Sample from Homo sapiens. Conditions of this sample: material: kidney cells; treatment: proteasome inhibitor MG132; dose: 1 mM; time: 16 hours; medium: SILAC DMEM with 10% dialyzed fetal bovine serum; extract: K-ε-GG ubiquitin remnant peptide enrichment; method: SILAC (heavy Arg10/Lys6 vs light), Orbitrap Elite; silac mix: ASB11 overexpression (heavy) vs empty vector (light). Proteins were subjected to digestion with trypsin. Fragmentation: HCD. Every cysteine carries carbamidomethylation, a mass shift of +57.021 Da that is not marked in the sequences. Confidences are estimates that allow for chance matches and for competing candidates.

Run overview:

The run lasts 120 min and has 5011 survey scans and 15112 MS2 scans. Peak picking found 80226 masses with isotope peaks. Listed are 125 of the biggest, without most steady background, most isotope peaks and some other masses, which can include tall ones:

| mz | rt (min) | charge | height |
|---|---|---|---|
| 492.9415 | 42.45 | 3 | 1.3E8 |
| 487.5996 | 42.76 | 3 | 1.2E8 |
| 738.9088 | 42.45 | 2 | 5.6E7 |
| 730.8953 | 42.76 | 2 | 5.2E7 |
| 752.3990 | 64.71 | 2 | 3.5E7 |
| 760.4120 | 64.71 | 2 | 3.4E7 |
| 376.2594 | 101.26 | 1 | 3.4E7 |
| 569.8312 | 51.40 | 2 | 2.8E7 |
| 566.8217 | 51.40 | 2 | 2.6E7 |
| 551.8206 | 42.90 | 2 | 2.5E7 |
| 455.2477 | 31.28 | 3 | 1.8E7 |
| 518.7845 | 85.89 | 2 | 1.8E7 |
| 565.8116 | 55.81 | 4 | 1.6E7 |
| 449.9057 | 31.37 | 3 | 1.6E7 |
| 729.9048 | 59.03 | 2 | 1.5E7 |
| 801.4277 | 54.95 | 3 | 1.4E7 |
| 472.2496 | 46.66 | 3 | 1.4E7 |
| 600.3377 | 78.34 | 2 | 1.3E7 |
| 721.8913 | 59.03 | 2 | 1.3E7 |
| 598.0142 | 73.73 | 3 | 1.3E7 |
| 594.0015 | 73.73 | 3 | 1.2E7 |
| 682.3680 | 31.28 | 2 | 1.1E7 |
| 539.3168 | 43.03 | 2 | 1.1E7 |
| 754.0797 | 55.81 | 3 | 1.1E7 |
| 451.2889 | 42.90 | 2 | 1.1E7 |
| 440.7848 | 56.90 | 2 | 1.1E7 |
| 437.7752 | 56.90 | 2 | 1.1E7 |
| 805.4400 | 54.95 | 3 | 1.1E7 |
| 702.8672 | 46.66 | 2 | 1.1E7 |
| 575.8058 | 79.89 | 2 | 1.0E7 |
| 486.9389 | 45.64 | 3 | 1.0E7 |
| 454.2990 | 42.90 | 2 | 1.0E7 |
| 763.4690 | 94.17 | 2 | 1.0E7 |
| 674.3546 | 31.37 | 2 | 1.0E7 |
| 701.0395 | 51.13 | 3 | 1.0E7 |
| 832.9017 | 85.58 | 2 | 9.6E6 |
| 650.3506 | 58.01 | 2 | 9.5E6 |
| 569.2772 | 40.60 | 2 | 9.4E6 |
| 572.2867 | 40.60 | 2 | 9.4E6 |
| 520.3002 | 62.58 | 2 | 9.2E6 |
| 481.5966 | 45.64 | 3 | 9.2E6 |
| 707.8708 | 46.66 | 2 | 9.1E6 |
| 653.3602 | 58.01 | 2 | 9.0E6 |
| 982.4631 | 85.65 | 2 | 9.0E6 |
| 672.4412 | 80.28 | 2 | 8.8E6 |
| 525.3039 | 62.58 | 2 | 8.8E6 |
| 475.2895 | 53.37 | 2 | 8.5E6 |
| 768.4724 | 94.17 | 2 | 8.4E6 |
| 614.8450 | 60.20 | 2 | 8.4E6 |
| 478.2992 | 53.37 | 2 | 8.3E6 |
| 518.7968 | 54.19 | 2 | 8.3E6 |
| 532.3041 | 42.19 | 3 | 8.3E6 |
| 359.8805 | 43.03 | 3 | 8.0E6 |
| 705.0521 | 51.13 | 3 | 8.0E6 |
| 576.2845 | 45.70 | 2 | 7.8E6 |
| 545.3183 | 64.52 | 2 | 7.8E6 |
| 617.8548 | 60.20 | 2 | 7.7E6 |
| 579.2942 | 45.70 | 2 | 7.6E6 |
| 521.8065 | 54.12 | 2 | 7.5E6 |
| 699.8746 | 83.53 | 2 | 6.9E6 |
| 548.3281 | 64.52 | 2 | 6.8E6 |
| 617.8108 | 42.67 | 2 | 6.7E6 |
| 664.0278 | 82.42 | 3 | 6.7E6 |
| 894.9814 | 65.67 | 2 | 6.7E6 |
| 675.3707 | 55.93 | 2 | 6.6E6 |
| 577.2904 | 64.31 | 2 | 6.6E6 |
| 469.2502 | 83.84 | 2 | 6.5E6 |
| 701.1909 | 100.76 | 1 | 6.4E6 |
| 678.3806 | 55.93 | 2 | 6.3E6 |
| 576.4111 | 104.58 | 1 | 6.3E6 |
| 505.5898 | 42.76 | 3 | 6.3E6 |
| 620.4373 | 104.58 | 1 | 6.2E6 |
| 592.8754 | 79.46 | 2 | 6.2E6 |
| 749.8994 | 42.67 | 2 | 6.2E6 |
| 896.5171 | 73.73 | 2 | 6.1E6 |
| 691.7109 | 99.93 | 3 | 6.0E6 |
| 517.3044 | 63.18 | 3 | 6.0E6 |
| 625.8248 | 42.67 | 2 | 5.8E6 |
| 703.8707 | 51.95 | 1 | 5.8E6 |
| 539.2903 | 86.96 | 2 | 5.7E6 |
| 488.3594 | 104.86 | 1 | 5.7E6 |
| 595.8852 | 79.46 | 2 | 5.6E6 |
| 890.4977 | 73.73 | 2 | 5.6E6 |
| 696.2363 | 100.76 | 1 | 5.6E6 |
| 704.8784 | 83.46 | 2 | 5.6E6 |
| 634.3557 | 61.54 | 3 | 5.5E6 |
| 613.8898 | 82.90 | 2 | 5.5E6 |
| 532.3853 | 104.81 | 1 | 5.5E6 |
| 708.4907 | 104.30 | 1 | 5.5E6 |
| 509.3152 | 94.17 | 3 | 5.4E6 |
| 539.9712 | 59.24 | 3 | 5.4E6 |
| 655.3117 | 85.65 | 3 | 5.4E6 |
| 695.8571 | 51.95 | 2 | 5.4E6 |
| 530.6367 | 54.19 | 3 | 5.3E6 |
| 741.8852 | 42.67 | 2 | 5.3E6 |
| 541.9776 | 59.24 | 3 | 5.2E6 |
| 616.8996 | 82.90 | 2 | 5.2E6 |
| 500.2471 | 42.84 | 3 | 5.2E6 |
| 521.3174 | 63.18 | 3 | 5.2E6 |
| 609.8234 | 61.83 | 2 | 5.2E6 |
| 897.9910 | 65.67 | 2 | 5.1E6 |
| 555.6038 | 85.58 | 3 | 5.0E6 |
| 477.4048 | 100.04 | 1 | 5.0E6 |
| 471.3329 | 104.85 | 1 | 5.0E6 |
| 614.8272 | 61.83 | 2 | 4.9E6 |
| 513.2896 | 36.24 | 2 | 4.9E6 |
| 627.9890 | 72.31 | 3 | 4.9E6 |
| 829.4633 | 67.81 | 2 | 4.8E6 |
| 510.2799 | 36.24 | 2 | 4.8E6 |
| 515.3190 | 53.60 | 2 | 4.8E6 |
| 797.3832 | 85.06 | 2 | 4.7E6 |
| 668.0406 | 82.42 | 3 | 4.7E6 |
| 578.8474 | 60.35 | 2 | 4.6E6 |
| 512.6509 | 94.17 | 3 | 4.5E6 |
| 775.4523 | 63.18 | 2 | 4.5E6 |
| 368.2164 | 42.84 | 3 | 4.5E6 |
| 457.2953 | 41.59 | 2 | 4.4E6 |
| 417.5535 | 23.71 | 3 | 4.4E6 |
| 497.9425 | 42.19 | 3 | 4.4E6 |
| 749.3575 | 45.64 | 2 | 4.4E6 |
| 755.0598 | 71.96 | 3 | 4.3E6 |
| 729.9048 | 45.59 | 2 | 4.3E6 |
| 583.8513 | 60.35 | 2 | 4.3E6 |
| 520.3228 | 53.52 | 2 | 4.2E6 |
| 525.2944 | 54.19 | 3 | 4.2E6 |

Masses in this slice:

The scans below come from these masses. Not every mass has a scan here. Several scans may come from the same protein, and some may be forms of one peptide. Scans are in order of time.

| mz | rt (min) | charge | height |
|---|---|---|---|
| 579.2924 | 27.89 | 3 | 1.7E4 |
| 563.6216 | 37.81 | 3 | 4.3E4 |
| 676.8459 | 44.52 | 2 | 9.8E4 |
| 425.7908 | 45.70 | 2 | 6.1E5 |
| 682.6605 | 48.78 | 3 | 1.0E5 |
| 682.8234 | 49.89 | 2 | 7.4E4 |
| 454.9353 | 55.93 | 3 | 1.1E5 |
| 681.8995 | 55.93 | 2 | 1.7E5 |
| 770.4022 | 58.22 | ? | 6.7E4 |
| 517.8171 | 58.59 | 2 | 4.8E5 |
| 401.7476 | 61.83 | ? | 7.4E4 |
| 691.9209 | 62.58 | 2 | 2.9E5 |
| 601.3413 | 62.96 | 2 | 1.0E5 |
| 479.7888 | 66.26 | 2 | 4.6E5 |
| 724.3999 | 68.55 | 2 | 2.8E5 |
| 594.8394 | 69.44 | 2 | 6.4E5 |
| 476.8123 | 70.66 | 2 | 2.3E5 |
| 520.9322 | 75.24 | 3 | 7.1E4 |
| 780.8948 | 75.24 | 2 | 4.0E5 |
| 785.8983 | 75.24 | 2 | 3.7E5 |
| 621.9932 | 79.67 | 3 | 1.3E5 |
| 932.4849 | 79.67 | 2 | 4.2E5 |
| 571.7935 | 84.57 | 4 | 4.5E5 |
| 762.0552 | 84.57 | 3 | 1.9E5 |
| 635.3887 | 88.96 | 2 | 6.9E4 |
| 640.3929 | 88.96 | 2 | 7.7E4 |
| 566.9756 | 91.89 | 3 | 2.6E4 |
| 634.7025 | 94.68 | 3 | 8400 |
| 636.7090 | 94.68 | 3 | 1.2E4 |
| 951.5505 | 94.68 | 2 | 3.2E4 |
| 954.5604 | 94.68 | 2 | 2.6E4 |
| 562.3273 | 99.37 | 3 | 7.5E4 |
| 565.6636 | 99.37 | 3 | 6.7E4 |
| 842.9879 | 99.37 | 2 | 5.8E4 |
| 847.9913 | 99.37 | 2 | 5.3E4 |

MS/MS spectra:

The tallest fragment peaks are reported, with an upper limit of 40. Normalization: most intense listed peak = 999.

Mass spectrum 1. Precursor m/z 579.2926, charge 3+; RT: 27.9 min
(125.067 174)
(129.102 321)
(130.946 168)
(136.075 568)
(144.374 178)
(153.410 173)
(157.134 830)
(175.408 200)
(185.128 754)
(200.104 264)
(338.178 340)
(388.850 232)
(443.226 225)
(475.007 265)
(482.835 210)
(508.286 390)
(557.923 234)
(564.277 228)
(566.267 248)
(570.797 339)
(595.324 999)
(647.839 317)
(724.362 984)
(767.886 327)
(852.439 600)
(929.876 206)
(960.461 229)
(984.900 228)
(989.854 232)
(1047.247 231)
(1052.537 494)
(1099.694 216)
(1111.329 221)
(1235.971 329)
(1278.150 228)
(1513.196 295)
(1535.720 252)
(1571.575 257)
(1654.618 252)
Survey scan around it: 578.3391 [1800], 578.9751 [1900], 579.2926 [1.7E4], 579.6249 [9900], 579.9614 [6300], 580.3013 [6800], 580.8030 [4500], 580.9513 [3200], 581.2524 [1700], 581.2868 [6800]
Likeliest peptide: IAQEK(gg)AEQESGLYR
Chance of being right: 0.99
Next best: none
Annotation: imm(Y) = 136.075 | a2 = 157.134 | b2 = 185.128 | internal AQ = 200.104 | y2 = 338.178 | internal EK(gg)A = 443.226 | y4 = 508.286 | y5 = 595.324 | y10 2+ = 647.839 | y6 = 724.362 | y12-NH3 2+ = 767.886 | y7 = 852.439 | y9 = 1052.537

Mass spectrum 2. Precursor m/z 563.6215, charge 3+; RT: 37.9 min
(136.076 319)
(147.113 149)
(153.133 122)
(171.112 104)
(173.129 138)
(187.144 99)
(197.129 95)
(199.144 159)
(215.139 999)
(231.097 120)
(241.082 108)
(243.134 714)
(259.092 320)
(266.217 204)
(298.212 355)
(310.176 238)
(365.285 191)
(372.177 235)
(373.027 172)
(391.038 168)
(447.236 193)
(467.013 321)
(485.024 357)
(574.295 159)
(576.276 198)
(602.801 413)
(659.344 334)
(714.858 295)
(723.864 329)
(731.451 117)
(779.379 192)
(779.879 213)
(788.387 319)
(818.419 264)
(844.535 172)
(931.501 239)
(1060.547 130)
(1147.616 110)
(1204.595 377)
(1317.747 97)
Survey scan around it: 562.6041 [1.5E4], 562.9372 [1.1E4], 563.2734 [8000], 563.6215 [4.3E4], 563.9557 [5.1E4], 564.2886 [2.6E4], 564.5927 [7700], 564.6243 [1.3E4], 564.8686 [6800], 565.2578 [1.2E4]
Likeliest peptide: IEELGSELK(gg)EHYK
Chance of being right: 0.99
Next best: none
Annotation: imm(Y) = 136.076 | y1 = 147.113 | internal LG = 171.112 | a2 = 215.139 | internal EE-CO = 231.097 | internal EE-H2O = 241.082 | b2 = 243.134 | internal EE = 259.092 | y2 = 310.176 | b3 = 372.177 | y3 = 447.236 | y8 2+ = 574.295 | y4 = 576.276 | y9 2+ = 602.801 | y10 2+ = 659.344 | y11-H2O 2+ = 714.858 | y11 2+ = 723.864 | y12-H2O 2+ = 779.379 | y12-NH3 2+ = 779.879 | y12 2+ = 788.387 | y5 = 818.419 | y6 = 931.501 | y7 = 1060.547 | y9 = 1204.595

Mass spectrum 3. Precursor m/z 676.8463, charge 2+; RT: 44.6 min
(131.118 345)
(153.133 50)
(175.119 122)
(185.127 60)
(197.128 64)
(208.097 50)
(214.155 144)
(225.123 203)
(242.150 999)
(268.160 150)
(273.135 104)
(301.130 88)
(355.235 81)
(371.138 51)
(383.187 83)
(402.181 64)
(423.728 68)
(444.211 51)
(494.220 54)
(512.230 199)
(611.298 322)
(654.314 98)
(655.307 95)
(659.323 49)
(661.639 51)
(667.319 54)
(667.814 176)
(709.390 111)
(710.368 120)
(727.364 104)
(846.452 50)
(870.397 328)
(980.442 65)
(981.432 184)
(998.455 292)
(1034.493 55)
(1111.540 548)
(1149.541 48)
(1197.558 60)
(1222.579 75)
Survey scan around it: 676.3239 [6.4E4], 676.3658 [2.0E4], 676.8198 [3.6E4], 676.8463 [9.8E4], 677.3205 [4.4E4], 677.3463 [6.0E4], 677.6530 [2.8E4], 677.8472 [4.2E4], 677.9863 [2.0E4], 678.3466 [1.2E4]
Likeliest peptide: LQIQCVVEDDK(+6)
Chance of being right: 0.99
Next best: none
Annotation: y1 = 153.133 | a2 = 214.155 | b2-NH3 = 225.123 | b2 = 242.150 | y2 = 268.160 | b3 = 355.235 | y3 = 383.187 | internal IQC = 402.181 | y4-H2O = 494.220 | y4 = 512.230 | y5 = 611.298 | y6 = 710.368 | y7 = 870.397 | y8-H2O = 980.442 | y8-NH3 = 981.432 | y8 = 998.455 | y9 = 1111.540 | y10-NH3 = 1222.579

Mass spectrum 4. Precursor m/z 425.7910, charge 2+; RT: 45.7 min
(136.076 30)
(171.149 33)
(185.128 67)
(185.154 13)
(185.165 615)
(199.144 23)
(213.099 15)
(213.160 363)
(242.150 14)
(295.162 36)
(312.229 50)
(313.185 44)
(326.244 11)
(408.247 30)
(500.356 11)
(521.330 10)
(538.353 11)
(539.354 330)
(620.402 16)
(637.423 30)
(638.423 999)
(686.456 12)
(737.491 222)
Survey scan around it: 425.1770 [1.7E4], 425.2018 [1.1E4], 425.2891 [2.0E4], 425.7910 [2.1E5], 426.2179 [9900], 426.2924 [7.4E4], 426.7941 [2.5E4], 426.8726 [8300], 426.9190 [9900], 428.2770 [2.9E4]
Likeliest peptide: IVVLLQR(+10)
Chance of being right: 0.99
Next best: none
Annotation: internal VV-CO = 171.149 | y1 = 185.128 | a2 = 185.165 | internal VV = 199.144 | b2 = 213.160 | internal LQ = 242.150 | b3 = 312.229 | y2 = 313.185 | internal VLL = 326.244 | y4 = 539.354 | y5 = 638.423 | y6 = 737.491

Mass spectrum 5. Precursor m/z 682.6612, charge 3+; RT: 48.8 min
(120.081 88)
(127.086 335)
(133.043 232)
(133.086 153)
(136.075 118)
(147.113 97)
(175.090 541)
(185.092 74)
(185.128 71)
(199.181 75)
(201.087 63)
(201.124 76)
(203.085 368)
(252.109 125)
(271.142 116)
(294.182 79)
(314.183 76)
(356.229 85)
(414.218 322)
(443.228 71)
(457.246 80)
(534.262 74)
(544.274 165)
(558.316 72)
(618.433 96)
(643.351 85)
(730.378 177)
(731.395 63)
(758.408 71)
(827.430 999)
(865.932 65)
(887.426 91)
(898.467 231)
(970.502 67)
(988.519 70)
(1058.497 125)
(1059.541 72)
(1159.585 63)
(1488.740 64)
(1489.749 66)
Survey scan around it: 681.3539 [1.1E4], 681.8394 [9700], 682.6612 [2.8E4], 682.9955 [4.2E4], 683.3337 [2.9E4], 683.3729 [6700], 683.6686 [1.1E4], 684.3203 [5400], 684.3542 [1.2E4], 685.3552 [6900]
Likeliest peptide: AMLK(gg)AEETCAPSVSYFK
Chance of being right: 0.99
Next best: none
Annotation: imm(F) = 120.081 | imm(C(cam)) = 133.043 | imm(Y) = 136.075 | y1 = 147.113 | a2 = 175.090 | internal PS = 185.092 | internal AE = 201.087 | b2 = 203.085 | b4-NH3 2+ = 271.142 | y2 = 294.182 | internal K(gg)A = 314.183 | internal LK(gg) = 356.229 | y7 2+ = 414.218 | internal K(gg)AE = 443.228 | y3 = 457.246 | internal PSVSY = 534.262 | y4 = 544.274 | b4 = 558.316 | y5 = 643.351 | y6 = 730.378 | y7 = 827.430 | b7 = 887.426 | y8 = 898.467 | y9 = 1058.497

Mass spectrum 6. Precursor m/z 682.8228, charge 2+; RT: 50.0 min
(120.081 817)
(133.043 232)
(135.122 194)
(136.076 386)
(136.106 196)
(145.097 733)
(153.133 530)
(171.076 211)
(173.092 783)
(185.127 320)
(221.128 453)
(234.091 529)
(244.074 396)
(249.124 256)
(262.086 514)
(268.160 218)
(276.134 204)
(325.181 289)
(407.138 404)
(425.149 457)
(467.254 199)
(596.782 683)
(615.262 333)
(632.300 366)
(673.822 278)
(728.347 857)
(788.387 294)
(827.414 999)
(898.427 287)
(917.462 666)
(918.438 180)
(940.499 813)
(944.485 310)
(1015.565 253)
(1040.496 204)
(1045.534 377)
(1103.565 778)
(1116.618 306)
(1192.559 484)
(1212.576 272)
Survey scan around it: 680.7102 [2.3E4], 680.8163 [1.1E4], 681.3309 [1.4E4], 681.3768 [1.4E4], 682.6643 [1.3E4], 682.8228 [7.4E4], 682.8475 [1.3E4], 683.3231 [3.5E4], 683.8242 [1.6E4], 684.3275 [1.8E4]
Likeliest peptide: CTYLVLDEADR(+10)
Chance of being right: 0.99
Next best: none
Annotation: a1 = 133.043 | imm(Y) = 136.076 | y1 = 185.127 | a2 = 234.091 | b2-H2O = 244.074 | b2 = 262.086 | b3-H2O = 407.138 | b3 = 425.149 | y5 = 615.262 | precursor-H2O 2+ = 673.822 | y6 = 728.347 | y7 = 827.414 | y8 = 940.499 | y9 = 1103.565

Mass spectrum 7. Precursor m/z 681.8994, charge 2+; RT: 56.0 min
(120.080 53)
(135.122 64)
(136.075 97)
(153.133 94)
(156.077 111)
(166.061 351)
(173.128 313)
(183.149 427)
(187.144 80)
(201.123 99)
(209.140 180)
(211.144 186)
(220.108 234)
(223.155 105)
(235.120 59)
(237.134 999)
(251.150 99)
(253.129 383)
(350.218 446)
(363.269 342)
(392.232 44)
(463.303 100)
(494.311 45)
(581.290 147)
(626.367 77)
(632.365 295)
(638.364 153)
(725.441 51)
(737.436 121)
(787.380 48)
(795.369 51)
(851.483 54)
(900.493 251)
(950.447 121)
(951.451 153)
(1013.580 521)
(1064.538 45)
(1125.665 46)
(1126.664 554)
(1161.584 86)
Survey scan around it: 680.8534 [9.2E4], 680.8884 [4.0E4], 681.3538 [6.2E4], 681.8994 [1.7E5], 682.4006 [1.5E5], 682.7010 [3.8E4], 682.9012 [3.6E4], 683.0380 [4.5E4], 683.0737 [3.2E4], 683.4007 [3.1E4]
Likeliest peptide: VHILYVGSMPLK(+6)
Chance of being right: 0.99
Next best: none
Annotation: y1-H2O = 135.122 | imm(Y) = 136.075 | y1 = 153.133 | internal PL-CO = 183.149 | a2 = 209.140 | internal PL = 211.144 | internal HI-CO = 223.155 | b2 = 237.134 | internal HI = 251.150 | b3 = 350.218 | y3 = 363.269 | b4 = 463.303 | y4 = 494.311 | b5 = 626.367 | y11 2+ = 632.365 | y6 = 638.364 | b6 = 725.441 | y7 = 737.436 | b8-H2O = 851.483 | y8 = 900.493 | y9 = 1013.580 | y10 = 1126.664

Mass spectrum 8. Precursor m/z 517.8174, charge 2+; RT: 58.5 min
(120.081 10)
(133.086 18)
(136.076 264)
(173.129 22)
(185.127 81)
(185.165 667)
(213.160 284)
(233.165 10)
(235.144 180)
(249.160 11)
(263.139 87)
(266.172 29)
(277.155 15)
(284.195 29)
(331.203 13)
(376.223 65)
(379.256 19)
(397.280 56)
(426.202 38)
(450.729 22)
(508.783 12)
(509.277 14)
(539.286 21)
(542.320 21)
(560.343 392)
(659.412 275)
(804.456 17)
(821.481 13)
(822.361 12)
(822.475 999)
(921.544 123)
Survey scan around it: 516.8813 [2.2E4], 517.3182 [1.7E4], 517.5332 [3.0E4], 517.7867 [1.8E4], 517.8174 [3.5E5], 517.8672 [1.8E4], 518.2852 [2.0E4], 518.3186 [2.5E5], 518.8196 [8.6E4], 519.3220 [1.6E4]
Likeliest peptide: LVYVYLVR(+10)
Chance of being right: 0.99
Next best: none
Annotation: imm(Y) = 136.076 | y1 = 185.127 | a2 = 185.165 | b2 = 213.160 | internal VY-CO = 235.144 | internal YL-CO = 249.160 | internal VY = 263.139 | internal YL = 277.155 | y2 = 284.195 | b3 = 376.223 | y3 = 397.280 | internal YVY = 426.202 | internal YVYL = 539.286 | y4 = 560.343 | y5 = 659.412 | y6 = 822.475 | y7 = 921.544

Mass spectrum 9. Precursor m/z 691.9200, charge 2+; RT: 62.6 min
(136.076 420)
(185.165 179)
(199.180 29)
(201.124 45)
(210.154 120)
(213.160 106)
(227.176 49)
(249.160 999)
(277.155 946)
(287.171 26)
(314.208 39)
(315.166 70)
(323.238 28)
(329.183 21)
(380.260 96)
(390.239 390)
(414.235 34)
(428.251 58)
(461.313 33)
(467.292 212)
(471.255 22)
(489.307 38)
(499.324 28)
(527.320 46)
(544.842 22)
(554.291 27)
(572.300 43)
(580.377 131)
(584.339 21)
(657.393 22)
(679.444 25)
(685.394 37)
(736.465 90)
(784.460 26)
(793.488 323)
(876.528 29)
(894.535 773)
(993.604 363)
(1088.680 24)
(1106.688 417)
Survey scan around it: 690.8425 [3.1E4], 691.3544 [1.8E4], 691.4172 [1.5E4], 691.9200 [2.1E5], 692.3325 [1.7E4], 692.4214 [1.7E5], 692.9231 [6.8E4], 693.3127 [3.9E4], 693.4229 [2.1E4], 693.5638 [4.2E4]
Likeliest peptide: YILVTGGVISGIGK(+6)
Chance of being right: 0.99
Next best: none
Annotation: imm(Y) = 136.076 | internal LV-CO = 185.165 | internal IL-CO = 199.180 | internal VT = 201.124 | y2 = 210.154 | internal LV = 213.160 | internal IL = 227.176 | a2 = 249.160 | b2 = 277.155 | internal LVT = 314.208 | internal VTGG = 315.166 | y3 = 323.238 | y4 = 380.260 | b3 = 390.239 | a4 = 461.313 | y5 = 467.292 | b4 = 489.307 | y12-H2O 2+ = 544.842 | y6 = 580.377 | y7 = 679.444 | y8 = 736.465 | y9 = 793.488 | y10-H2O = 876.528 | y10 = 894.535 | y11 = 993.604 | y12-H2O = 1088.680 | y12 = 1106.688

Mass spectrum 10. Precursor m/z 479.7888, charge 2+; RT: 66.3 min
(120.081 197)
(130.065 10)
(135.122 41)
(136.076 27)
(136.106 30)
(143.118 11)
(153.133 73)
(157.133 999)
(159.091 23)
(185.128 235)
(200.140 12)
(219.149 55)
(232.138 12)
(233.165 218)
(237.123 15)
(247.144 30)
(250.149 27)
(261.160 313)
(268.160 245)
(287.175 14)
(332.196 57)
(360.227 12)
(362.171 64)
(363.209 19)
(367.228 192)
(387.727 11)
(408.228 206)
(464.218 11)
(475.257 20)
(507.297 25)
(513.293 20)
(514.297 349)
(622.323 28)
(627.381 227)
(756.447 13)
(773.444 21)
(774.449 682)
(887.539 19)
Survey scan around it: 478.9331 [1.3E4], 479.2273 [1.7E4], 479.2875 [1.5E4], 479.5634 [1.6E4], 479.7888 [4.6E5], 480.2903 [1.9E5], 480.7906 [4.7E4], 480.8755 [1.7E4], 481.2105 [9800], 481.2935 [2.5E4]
Likeliest peptide: AIFLFVDK(+6)
Chance of being right: 0.99
Next best: none
Annotation: imm(F) = 120.081 | y1-H2O = 135.122 | y1-NH3 = 136.106 | y1 = 153.133 | a2 = 157.133 | b2 = 185.128 | internal FV-CO = 219.149 | internal IF-CO = 233.165 | internal FV = 247.144 | y2-H2O = 250.149 | internal IF = 261.160 | y2 = 268.160 | b3 = 332.196 | internal LFV = 360.227 | internal FVD = 362.171 | y3 = 367.228 | y6 2+ = 387.727 | internal FLF = 408.228 | internal LFVD = 475.257 | internal FLFV = 507.297 | y4 = 514.297 | y5 = 627.381 | y6 = 774.449 | y7 = 887.539

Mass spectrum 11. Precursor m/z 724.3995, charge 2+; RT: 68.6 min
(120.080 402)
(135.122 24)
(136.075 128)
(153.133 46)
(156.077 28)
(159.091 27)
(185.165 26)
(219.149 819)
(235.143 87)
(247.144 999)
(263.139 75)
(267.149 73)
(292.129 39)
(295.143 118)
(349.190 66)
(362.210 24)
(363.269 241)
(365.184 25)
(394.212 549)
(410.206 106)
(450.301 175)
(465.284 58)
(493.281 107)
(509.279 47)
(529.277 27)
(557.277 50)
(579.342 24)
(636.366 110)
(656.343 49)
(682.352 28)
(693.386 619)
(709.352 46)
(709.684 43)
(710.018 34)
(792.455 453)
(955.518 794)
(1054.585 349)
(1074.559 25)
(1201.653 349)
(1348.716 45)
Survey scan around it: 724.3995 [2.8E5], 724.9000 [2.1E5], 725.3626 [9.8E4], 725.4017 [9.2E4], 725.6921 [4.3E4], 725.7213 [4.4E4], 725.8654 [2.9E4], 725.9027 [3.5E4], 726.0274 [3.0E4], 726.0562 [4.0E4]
Likeliest peptide: VFFVYVGGESPLK(+6)
Chance of being right: 0.99
Next best: none
Annotation: imm(F) = 120.080 | y1-H2O = 135.122 | imm(Y) = 136.075 | y1 = 153.133 | a2 = 219.149 | internal VY-CO = 235.143 | b2 = 247.144 | internal VY = 263.139 | internal FF-CO = 267.149 | internal FF = 295.143 | internal VYV = 362.210 | y3 = 363.269 | b3 = 394.212 | internal FVY = 410.206 | y4 = 450.301 | a4 = 465.284 | b4 = 493.281 | internal FVYV = 509.279 | internal FFVY = 557.277 | y5 = 579.342 | y6 = 636.366 | b5 = 656.343 | y7 = 693.386 | y8 = 792.455 | y9 = 955.518 | y10 = 1054.585 | y11 = 1201.653 | y12 = 1348.716

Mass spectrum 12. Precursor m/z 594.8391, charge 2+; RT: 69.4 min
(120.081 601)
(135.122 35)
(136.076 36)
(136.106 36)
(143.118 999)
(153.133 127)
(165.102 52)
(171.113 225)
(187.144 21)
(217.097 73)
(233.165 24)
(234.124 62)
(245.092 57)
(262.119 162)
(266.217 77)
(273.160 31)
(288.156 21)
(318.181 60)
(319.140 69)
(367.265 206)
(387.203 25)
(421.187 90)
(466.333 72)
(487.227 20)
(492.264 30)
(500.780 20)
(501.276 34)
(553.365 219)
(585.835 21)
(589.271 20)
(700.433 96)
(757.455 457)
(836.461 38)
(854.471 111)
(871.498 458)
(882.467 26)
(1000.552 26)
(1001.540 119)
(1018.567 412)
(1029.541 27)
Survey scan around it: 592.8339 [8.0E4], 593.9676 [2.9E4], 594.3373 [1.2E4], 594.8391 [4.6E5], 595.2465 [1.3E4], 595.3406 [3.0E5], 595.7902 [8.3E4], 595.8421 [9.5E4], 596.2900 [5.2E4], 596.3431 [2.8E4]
Likeliest peptide: GIFNGFSVTLK(+6)
Chance of being right: 0.99
Next best: none
Annotation: imm(F) = 120.081 | y1-H2O = 135.122 | y1-NH3 = 136.106 | a2 = 143.118 | y1 = 153.133 | b2 = 171.113 | internal FN-CO = 234.124 | internal FN = 262.119 | y2 = 266.217 | internal SVT = 288.156 | b3 = 318.181 | internal FNG = 319.140 | y3 = 367.265 | y4 = 466.333 | y9-H2O 2+ = 500.780 | y9-NH3 2+ = 501.276 | y5 = 553.365 | precursor-H2O 2+ = 585.835 | y6 = 700.433 | y7 = 757.455 | y8-NH3 = 854.471 | y8 = 871.498 | y9-H2O = 1000.552 | y9-NH3 = 1001.540 | y9 = 1018.567

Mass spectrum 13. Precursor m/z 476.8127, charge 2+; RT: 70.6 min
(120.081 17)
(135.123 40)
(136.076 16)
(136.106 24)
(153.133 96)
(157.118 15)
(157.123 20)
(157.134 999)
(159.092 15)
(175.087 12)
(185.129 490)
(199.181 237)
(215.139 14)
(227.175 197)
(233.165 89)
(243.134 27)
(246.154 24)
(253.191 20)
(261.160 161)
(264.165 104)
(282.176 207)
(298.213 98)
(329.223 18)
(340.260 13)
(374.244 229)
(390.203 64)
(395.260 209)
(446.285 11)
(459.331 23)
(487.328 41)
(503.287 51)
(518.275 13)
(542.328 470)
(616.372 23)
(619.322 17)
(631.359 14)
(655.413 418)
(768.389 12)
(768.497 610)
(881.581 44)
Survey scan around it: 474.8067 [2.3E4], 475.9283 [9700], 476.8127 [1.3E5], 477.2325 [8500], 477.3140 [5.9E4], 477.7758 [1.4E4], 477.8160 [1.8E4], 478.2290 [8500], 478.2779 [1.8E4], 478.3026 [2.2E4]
Likeliest peptide: ALLIFLEK(+6)
Chance of being right: 0.99
Next best: none
Annotation: imm(F) = 120.081 | y1-H2O = 135.123 | y1-NH3 = 136.106 | y1 = 153.133 | a2 = 157.134 | b2 = 185.129 | internal LL-CO = 199.181 | internal LE-CO = 215.139 | internal LL = 227.175 | internal IF-CO = 233.165 | internal LE = 243.134 | internal IF = 261.160 | y2-H2O = 264.165 | y2 = 282.176 | b3 = 298.213 | internal LLI = 340.260 | internal LIF = 374.244 | internal FLE = 390.203 | y3 = 395.260 | internal LLIF = 487.328 | internal IFLE = 503.287 | y4 = 542.328 | y5 = 655.413 | y6 = 768.497 | y7 = 881.581

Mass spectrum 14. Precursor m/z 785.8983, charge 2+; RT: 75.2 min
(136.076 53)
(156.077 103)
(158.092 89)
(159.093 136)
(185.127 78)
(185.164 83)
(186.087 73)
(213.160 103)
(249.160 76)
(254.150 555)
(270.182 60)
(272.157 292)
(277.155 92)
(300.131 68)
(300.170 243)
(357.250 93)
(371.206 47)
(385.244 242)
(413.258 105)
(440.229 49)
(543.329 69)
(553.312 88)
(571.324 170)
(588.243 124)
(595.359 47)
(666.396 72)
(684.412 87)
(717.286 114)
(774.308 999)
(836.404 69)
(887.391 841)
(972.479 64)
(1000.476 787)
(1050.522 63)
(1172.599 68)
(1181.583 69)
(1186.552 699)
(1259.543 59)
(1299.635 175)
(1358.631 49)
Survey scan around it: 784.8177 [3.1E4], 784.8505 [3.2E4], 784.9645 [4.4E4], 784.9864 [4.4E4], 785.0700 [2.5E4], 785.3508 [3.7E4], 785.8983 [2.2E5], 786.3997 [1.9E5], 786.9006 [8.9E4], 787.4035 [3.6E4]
Likeliest peptide: ASILWLIGENCER(+10)
Chance of being right: 0.99
Next best: none
Annotation: imm(W) = 159.093 | y1 = 185.127 | b3-H2O = 254.150 | b3 = 272.157 | internal LW = 300.170 | a4 = 357.250 | b4 = 385.244 | internal ILW = 413.258 | a5 = 543.329 | b5-H2O = 553.312 | b5 = 571.324 | y4 = 588.243 | b6-H2O = 666.396 | b6 = 684.412 | y5 = 717.286 | y6 = 774.308 | y7 = 887.391 | y8 = 1000.476 | y9 = 1186.552 | y10 = 1299.635

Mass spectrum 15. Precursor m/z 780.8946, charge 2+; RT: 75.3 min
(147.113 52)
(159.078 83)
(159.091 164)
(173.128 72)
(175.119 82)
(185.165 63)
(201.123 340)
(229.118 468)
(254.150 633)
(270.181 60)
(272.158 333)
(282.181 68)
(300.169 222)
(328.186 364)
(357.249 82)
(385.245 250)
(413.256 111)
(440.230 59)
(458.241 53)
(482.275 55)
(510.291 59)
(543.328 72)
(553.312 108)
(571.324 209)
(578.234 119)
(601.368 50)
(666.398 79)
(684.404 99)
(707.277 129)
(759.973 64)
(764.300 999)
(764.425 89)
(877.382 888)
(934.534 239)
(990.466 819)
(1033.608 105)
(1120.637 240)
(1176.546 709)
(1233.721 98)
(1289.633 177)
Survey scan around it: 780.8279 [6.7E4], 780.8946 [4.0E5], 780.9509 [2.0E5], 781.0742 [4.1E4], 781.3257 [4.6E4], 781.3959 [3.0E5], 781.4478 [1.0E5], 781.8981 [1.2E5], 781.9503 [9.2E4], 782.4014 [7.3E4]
Compared with scan 14, the neutral mass is about 10.01 Da lighter. Shared peaks include scan 14's b3, b4, b5 and b6. Shifted by that mass: that scan's y1 to 175.119, y4 to 578.234, y5 to 707.277, y6 to 764.300, y7 to 877.382.
Likeliest peptide: ASILWLIGENCER
Chance of being right: 0.99
Next best: none
Annotation: b2 = 159.078 | imm(W) = 159.091 | internal SI-CO = 173.128 | y1 = 175.119 | internal SI = 201.123 | b3-H2O = 254.150 | b3 = 272.158 | internal LW = 300.169 | a4 = 357.249 | b4 = 385.245 | internal ILW = 413.256 | a5 = 543.328 | b5-H2O = 553.312 | b5 = 571.324 | y4 = 578.234 | b6-H2O = 666.398 | b6 = 684.404 | y5 = 707.277 | y6 = 764.300 | y7 = 877.382 | y8 = 990.466 | y9 = 1176.546 | y10 = 1289.633

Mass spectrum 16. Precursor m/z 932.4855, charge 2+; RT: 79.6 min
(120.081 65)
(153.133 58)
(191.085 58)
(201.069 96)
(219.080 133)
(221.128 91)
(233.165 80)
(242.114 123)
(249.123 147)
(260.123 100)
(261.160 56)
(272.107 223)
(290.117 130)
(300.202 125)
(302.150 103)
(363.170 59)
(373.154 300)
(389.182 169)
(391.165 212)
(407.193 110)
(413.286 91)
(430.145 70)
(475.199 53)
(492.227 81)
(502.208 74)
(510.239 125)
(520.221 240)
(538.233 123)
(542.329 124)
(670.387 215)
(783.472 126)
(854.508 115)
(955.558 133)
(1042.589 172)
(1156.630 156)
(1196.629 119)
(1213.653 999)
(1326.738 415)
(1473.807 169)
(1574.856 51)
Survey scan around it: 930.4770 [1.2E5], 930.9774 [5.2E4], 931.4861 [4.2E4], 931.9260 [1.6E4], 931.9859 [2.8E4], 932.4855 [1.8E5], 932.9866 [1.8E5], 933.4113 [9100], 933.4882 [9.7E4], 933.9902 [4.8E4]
Likeliest peptide: MSATFIGNSTAIQELFK(+6)
Chance of being right: 0.99
Next best: none
Annotation: imm(F) = 120.081 | y1 = 153.133 | a2 = 191.085 | b2-H2O = 201.069 | b2 = 219.080 | internal TF-CO = 221.128 | internal FI-CO = 233.165 | internal SAT-H2O = 242.114 | internal TF = 249.123 | internal SAT = 260.123 | internal FI = 261.160 | b3-H2O = 272.107 | b3 = 290.117 | y2 = 300.202 | a4 = 363.170 | b4-H2O = 373.154 | b4 = 391.165 | internal SATF = 407.193 | y3 = 413.286 | a5 = 510.239 | b5-H2O = 520.221 | b5 = 538.233 | y4 = 542.329 | y5 = 670.387 | y6 = 783.472 | y7 = 854.508 | y8 = 955.558 | y9 = 1042.589 | y10 = 1156.630 | y11-NH3 = 1196.629 | y11 = 1213.653 | y12 = 1326.738 | y13 = 1473.807 | y14 = 1574.856

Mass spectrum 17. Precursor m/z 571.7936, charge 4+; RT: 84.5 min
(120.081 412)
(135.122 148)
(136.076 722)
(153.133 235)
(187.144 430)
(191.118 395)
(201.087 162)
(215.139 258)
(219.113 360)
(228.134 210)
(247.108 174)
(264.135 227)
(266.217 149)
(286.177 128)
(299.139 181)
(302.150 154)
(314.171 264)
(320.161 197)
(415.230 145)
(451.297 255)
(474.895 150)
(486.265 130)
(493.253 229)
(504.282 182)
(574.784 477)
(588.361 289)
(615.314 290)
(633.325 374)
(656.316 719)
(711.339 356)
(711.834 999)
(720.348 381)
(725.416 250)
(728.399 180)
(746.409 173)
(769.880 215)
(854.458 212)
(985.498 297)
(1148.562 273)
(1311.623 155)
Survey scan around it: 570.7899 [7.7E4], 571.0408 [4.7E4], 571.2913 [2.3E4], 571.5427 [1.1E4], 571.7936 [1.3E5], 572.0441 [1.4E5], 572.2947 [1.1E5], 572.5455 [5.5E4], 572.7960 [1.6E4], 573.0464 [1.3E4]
Likeliest peptide: FATLAELVQYYMEHHGQLK(+6)
Chance of being right: 0.99
Next best: none
Annotation: imm(F) = 120.081 | y1-H2O = 135.122 | imm(Y) = 136.076 | y1 = 153.133 | internal TL-CO = 187.144 | a2 = 191.118 | internal AE = 201.087 | internal TL = 215.139 | b2 = 219.113 | internal VQ = 228.134 | y2 = 266.217 | internal ATL = 286.177 | b3-H2O = 302.150 | internal LAE = 314.171 | b3 = 320.161 | b4-H2O = 415.230 | y4 = 451.297 | y8 2+ = 493.253 | b5 = 504.282 | y9 2+ = 574.784 | y5 = 588.361 | b6-H2O = 615.314 | b6 = 633.325 | y10 2+ = 656.316 | y11-NH3 2+ = 711.834 | y11 2+ = 720.348 | y6 = 725.416 | b7-H2O = 728.399 | b7 = 746.409 | y12 2+ = 769.880 | y7 = 854.458 | y8 = 985.498 | y9 = 1148.562 | y10 = 1311.623

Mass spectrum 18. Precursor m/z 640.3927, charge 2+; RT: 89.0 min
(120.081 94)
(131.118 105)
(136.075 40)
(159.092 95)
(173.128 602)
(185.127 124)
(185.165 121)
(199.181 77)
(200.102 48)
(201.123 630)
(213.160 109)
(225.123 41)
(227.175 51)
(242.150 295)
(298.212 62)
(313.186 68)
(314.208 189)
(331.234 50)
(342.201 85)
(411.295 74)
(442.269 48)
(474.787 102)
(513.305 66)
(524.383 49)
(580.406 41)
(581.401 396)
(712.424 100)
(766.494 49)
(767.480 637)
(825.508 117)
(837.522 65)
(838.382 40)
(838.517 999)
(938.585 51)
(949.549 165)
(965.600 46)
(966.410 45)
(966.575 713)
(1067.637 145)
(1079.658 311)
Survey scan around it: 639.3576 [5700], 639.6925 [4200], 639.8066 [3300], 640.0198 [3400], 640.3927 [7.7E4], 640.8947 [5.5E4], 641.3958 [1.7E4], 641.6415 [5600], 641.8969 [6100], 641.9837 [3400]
Likeliest peptide: SLLQAWGLILR(+10)
Chance of being right: 0.99
Next best: none
Annotation: imm(W) = 159.092 | a2 = 173.128 | y1 = 185.127 | internal LL-CO = 199.181 | internal QA = 200.102 | b2 = 201.123 | internal LL = 227.175 | internal LQ = 242.150 | y2 = 298.212 | internal LQA = 313.186 | b3 = 314.208 | y3 = 411.295 | b4 = 442.269 | b5 = 513.305 | y4 = 524.383 | y5 = 581.401 | y6 = 767.480 | y7 = 838.517 | y8-NH3 = 949.549 | y8 = 966.575 | y9 = 1079.658

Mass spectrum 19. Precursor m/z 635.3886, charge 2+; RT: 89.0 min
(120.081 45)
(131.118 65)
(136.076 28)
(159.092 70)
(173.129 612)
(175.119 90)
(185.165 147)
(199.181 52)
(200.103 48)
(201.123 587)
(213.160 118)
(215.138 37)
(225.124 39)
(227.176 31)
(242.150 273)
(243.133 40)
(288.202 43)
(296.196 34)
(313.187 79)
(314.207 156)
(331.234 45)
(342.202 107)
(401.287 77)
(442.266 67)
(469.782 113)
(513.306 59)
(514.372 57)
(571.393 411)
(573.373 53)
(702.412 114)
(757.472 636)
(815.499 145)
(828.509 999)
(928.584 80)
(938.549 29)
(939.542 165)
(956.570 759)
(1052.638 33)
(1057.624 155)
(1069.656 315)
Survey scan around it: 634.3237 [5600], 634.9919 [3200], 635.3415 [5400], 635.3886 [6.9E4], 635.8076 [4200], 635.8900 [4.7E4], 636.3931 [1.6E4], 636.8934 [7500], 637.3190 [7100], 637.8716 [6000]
Compared with scan 18, this peptide measures about 10.01 Da lighter. Recurring here: that scan's b2, b3, b4 and b5. Moved by the same mass: scan 18's y1 to 175.119, y2 to 288.202, y3 to 401.287, y4 to 514.372, y5 to 571.393.
Likeliest peptide: SLLQAWGLILR
Chance of being right: 0.99
Next best: none
Annotation: imm(W) = 159.092 | a2 = 173.129 | y1 = 175.119 | internal LL-CO = 199.181 | internal QA = 200.103 | b2 = 201.123 | internal LL = 227.176 | internal LQ = 242.150 | y2 = 288.202 | b3-H2O = 296.196 | internal LQA = 313.187 | b3 = 314.207 | y3 = 401.287 | b4 = 442.266 | b5 = 513.306 | y4 = 514.372 | y5 = 571.393 | y6 = 757.472 | y7 = 828.509 | y8-NH3 = 939.542 | y8 = 956.570 | y9 = 1069.656

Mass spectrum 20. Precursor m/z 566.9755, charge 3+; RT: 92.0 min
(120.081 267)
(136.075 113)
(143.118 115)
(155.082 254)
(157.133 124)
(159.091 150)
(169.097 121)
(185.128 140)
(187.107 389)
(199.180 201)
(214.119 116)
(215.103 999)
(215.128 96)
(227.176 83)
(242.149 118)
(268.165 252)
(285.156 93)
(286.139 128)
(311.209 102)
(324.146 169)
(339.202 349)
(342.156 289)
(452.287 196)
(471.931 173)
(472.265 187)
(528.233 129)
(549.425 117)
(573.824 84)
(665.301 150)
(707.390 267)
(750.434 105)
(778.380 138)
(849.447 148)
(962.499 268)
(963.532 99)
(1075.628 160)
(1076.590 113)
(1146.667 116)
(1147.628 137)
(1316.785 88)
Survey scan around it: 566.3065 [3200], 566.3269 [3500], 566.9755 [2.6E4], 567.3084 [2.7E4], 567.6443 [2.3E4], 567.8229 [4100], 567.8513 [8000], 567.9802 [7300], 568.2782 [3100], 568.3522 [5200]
Likeliest peptide: VDAPGLALLALHWHW
Chance of being right: 0.99
Next best: none
Annotation: internal PG = 155.082 | internal LA-CO = 157.133 | imm(W) = 159.091 | internal AP = 169.097 | internal LA = 185.128 | a2 = 187.107 | internal LL-CO = 199.180 | b2 = 215.103 | internal LL = 227.176 | internal GLA = 242.149 | internal PGL = 268.165 | b3 = 286.139 | y2-H2O = 324.146 | internal APGL = 339.202 | y2 = 342.156 | internal PGLAL = 452.287 | y12 3+ = 471.931 | y12 3+ 13C = 472.265 | y3 = 528.233 | y9 2+ = 573.824 | y4 = 665.301 | y12 2+ = 707.390 | y5 = 778.380 | y7 = 962.499

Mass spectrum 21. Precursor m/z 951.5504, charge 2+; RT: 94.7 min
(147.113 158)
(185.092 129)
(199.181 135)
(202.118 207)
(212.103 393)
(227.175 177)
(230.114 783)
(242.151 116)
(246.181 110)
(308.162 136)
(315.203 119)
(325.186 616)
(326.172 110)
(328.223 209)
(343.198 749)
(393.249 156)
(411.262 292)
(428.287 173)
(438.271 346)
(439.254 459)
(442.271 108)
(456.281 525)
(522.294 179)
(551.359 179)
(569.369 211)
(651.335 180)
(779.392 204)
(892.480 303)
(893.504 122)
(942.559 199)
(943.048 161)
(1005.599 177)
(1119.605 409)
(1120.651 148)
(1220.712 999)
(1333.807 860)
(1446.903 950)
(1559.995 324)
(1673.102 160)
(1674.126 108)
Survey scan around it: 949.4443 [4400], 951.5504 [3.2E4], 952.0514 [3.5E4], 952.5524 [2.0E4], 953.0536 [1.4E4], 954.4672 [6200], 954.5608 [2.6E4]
Likeliest peptide: QTLILLTNLLQEEFVK
Chance of being right: 0.99
Next best: none
Annotation: y1 = 147.113 | internal LI-CO = 199.181 | a2 = 202.118 | b2-H2O = 212.103 | internal LI = 227.175 | b2 = 230.114 | internal LQ = 242.151 | y2 = 246.181 | a3 = 315.203 | b3-H2O = 325.186 | b3-NH3 = 326.172 | internal TLI = 328.223 | b3 = 343.198 | y3 = 393.249 | a4 = 428.287 | b4-H2O = 438.271 | b4-NH3 = 439.254 | internal LLTN = 442.271 | b4 = 456.281 | y4 = 522.294 | b5-H2O = 551.359 | b5 = 569.369 | y5 = 651.335 | y6 = 779.392 | y7 = 892.480 | precursor-NH3 2+ = 943.048 | y9 = 1119.605

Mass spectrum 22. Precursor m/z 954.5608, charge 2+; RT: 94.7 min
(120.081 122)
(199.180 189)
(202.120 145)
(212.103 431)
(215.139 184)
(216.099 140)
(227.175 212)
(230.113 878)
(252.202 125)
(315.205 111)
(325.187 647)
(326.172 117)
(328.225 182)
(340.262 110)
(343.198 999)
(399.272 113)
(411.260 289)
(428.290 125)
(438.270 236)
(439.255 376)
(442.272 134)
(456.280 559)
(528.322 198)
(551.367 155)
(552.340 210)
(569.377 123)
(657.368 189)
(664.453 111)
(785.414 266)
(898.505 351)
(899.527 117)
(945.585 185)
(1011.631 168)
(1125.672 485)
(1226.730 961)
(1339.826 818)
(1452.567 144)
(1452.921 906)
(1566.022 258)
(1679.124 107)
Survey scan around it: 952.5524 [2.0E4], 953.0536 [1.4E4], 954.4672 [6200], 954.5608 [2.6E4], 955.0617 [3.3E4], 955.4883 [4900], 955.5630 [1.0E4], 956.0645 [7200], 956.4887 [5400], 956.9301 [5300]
Compared with scan 21, the neutral mass is about 6.02 Da heavier. The peaks in common include scan 21's b2, b3, b4 and b5. Shifted by that mass: that scan's y2 to 252.202, y3 to 399.272, y4 to 528.322, y5 to 657.368, y6 to 785.414.
Likeliest peptide: QTLILLTNLLQEEFVK(+6)
Chance of being right: 0.99
Next best: none
Annotation: imm(F) = 120.081 | internal LI-CO = 199.180 | a2 = 202.120 | b2-H2O = 212.103 | internal TL = 215.139 | internal TN = 216.099 | internal LI = 227.175 | b2 = 230.113 | y2 = 252.202 | a3 = 315.205 | b3-H2O = 325.187 | b3-NH3 = 326.172 | internal TLI = 328.225 | internal LIL = 340.262 | b3 = 343.198 | y3 = 399.272 | a4 = 428.290 | b4-H2O = 438.270 | b4-NH3 = 439.255 | internal LLTN = 442.272 | b4 = 456.280 | y4 = 528.322 | b5-H2O = 551.367 | b5-NH3 = 552.340 | b5 = 569.377 | y5 = 657.368 | b6-H2O = 664.453 | y6 = 785.414 | y7 = 898.505 | precursor-H2O 2+ = 945.585

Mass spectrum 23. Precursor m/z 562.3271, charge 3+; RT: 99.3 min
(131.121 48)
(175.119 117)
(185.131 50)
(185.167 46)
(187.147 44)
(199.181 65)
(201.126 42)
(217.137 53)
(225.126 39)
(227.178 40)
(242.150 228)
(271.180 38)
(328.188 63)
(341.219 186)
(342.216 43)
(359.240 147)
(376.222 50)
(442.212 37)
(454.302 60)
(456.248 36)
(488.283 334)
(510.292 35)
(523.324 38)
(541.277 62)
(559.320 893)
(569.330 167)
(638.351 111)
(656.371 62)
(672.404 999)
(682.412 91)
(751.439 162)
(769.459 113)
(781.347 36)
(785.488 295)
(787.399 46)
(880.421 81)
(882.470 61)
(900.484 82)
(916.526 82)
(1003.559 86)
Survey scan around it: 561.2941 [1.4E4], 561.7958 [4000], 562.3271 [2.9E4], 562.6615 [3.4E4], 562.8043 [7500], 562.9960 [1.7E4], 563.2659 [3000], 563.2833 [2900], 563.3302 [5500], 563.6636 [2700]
Likeliest peptide: IQVIDISMILAEAIR
Chance of being right: 0.99
Next best: none
Annotation: y1 = 175.119 | internal LA = 185.131 | internal IL-CO = 199.181 | internal IS = 201.126 | b2-NH3 = 225.126 | internal IL = 227.178 | b2 = 242.150 | y2-NH3 = 271.180 | y6-NH3 2+ = 328.188 | b3 = 341.219 | y3-NH3 = 342.216 | y3 = 359.240 | b4 = 454.302 | internal QVID = 456.248 | y4 = 488.283 | y5 = 559.320 | b5 = 569.330 | y6 = 672.404 | b6 = 682.412 | b7-H2O = 751.439 | y7 = 785.488 | b8-H2O = 882.470 | b8 = 900.484 | y8 = 916.526 | y9 = 1003.559

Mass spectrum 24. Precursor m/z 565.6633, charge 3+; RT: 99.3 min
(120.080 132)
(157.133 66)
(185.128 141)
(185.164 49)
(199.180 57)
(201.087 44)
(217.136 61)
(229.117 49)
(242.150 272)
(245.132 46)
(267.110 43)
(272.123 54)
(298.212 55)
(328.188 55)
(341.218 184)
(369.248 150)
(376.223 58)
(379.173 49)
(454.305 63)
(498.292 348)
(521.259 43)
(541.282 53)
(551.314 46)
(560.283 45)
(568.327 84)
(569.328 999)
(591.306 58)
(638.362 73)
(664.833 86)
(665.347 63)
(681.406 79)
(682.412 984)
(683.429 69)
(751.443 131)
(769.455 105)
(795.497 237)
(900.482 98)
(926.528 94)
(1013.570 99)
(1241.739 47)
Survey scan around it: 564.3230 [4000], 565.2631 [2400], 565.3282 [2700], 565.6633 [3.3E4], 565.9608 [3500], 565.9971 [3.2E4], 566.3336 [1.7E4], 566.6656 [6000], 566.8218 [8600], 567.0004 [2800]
Relative to scan 23, this peptide measures about 10.01 Da heavier. Shared peaks include scan 23's b2, b3, b4, b5, b6 and b8. Moved by the same mass: scan 23's y1 to 185.128, y3 to 369.248, y4 to 498.292, y7 to 795.497, y8 to 926.528.
Likeliest peptide: IQVIDISMILAEAIR(+10)
Chance of being right: 0.99
Next best: none
Annotation: y1 = 185.128 | internal AE = 201.087 | internal MI-CO = 217.136 | internal ID = 229.117 | b2 = 242.150 | internal MI = 245.132 | internal AEA = 272.123 | y2 = 298.212 | internal VID = 328.188 | b3 = 341.218 | y3 = 369.248 | b4 = 454.305 | y4 = 498.292 | b5-H2O = 551.314 | b5 = 569.328 | b6 = 682.412 | b7-H2O = 751.443 | b7 = 769.455 | y7 = 795.497 | b8 = 900.482 | y8 = 926.528 | b9 = 1013.570

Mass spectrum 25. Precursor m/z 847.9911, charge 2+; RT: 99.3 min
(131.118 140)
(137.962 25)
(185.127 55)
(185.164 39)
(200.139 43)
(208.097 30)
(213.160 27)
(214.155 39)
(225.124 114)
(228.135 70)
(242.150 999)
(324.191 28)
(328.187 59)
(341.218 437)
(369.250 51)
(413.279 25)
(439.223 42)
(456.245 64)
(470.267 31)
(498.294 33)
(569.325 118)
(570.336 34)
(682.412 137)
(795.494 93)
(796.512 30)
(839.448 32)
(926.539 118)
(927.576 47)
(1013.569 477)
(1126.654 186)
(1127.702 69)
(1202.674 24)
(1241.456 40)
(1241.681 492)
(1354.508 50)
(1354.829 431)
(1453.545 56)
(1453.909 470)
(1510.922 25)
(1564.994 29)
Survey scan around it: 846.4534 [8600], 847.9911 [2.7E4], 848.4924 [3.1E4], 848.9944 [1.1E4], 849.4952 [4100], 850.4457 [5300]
The same neutral mass as scan 24, in a different charge state and at about the same time. The peaks in common include scan 24's b5, b6, b9, y1, y3, y4, y7 and y8.
Likeliest peptide: IQVIDISMILAEAIR(+10)
Chance of being right: 0.99
Next best: none
Annotation: y1 = 185.127 | internal VI-CO = 185.164 | internal QV-CO = 200.139 | internal VI = 213.160 | a2 = 214.155 | b2-NH3 = 225.124 | internal QV = 228.135 | b2 = 242.150 | b3-NH3 = 324.191 | internal VID = 328.187 | b3 = 341.218 | y3 = 369.250 | internal QVID = 456.245 | y4 = 498.294 | b5 = 569.325 | b5 13C = 570.336 | b6 = 682.412 | y7 = 795.494 | y8 = 926.539 | b9 = 1013.569 | b10 = 1126.654 | y11 = 1241.681

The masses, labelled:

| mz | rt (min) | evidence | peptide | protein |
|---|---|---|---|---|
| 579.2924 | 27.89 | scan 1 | IAQEK(gg)AEQESGLYR | MDN1 |
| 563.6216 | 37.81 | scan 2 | IEELGSELK(gg)EHYK | POLA2 |
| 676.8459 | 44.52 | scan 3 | LQIQCVVEDDK(+6) | EEF1D (or a close relative) |
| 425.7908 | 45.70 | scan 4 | IVVLLQR(+10) | PSME1 |
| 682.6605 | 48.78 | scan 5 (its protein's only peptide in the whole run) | AMLK(gg)AEETCAPSVSYFK | CCND1 (rests on one peptide) |
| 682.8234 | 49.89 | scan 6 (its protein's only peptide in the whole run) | CTYLVLDEADR(+10) | DDX17 (rests on one peptide) |
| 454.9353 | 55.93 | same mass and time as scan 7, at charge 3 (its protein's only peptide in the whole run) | VHILYVGSMPLK(+6) | EXOSC1 (rests on one peptide) |
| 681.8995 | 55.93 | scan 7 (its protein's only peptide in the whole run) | VHILYVGSMPLK(+6) | EXOSC1 (rests on one peptide) |
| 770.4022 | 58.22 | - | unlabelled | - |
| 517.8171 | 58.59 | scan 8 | LVYVYLVR(+10) | AP3B1 (or a close relative) |
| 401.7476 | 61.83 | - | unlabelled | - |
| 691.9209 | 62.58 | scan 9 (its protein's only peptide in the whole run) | YILVTGGVISGIGK(+6) | CTPS1 (or a close relative) (rests on one peptide) |
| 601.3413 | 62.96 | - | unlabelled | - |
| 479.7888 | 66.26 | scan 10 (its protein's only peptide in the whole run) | AIFLFVDK(+6) | GABARAPL2 (rests on one peptide) |
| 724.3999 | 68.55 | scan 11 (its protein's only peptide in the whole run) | VFFVYVGGESPLK(+6) | TMX3 (rests on one peptide) |
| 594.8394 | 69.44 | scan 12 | GIFNGFSVTLK(+6) | SLC25A3 |
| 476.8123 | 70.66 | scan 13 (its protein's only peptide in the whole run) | ALLIFLEK(+6) | RIC8A (rests on one peptide) |
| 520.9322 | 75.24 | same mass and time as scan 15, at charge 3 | ASILWLIGENCER | AP3B1 |
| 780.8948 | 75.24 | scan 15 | ASILWLIGENCER | AP3B1 |
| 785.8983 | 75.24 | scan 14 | ASILWLIGENCER(+10) | AP3B1 |
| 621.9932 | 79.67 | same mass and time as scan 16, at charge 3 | MSATFIGNSTAIQELFK(+6) | TUBB4B (or a close relative) |
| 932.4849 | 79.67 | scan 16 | MSATFIGNSTAIQELFK(+6) | TUBB4B (or a close relative) |
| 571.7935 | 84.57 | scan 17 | FATLAELVQYYMEHHGQLK(+6) | PTPN11 |
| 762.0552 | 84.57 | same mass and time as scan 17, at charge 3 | FATLAELVQYYMEHHGQLK(+6) | PTPN11 |
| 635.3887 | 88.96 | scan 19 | SLLQAWGLILR | MDN1 |
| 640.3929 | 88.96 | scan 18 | SLLQAWGLILR(+10) | MDN1 |
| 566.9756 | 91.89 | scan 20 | VDAPGLALLALHWHW | MDN1 |
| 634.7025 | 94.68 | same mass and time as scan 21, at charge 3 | QTLILLTNLLQEEFVK | NCAPD3 |
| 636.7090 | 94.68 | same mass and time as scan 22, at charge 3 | QTLILLTNLLQEEFVK(+6) | NCAPD3 |
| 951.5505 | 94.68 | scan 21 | QTLILLTNLLQEEFVK | NCAPD3 |
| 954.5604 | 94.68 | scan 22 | QTLILLTNLLQEEFVK(+6) | NCAPD3 |
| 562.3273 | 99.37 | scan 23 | IQVIDISMILAEAIR | PRPS1 (or a close relative) |
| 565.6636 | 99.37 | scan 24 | IQVIDISMILAEAIR(+10) | PRPS1 (or a close relative) |
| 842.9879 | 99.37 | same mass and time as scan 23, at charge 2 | IQVIDISMILAEAIR | PRPS1 (or a close relative) |
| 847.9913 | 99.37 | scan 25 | IQVIDISMILAEAIR(+10) | PRPS1 (or a close relative) |

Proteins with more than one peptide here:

- Scans 1, 18, 19 and 20: 3 peptides of Midasin (MDN1, Q9NU22). These scans cover residues 2736-2750, 2860-2870 and 3541-3554 of its 5596 residues.
- Scans 8, 14 and 15: 2 peptides of AP-3 complex subunit beta-1 (AP3B1, O00203). These scans cover residues 97-104 and 497-509 of its 1094 residues. 1 of the peptides could also come from a close relative.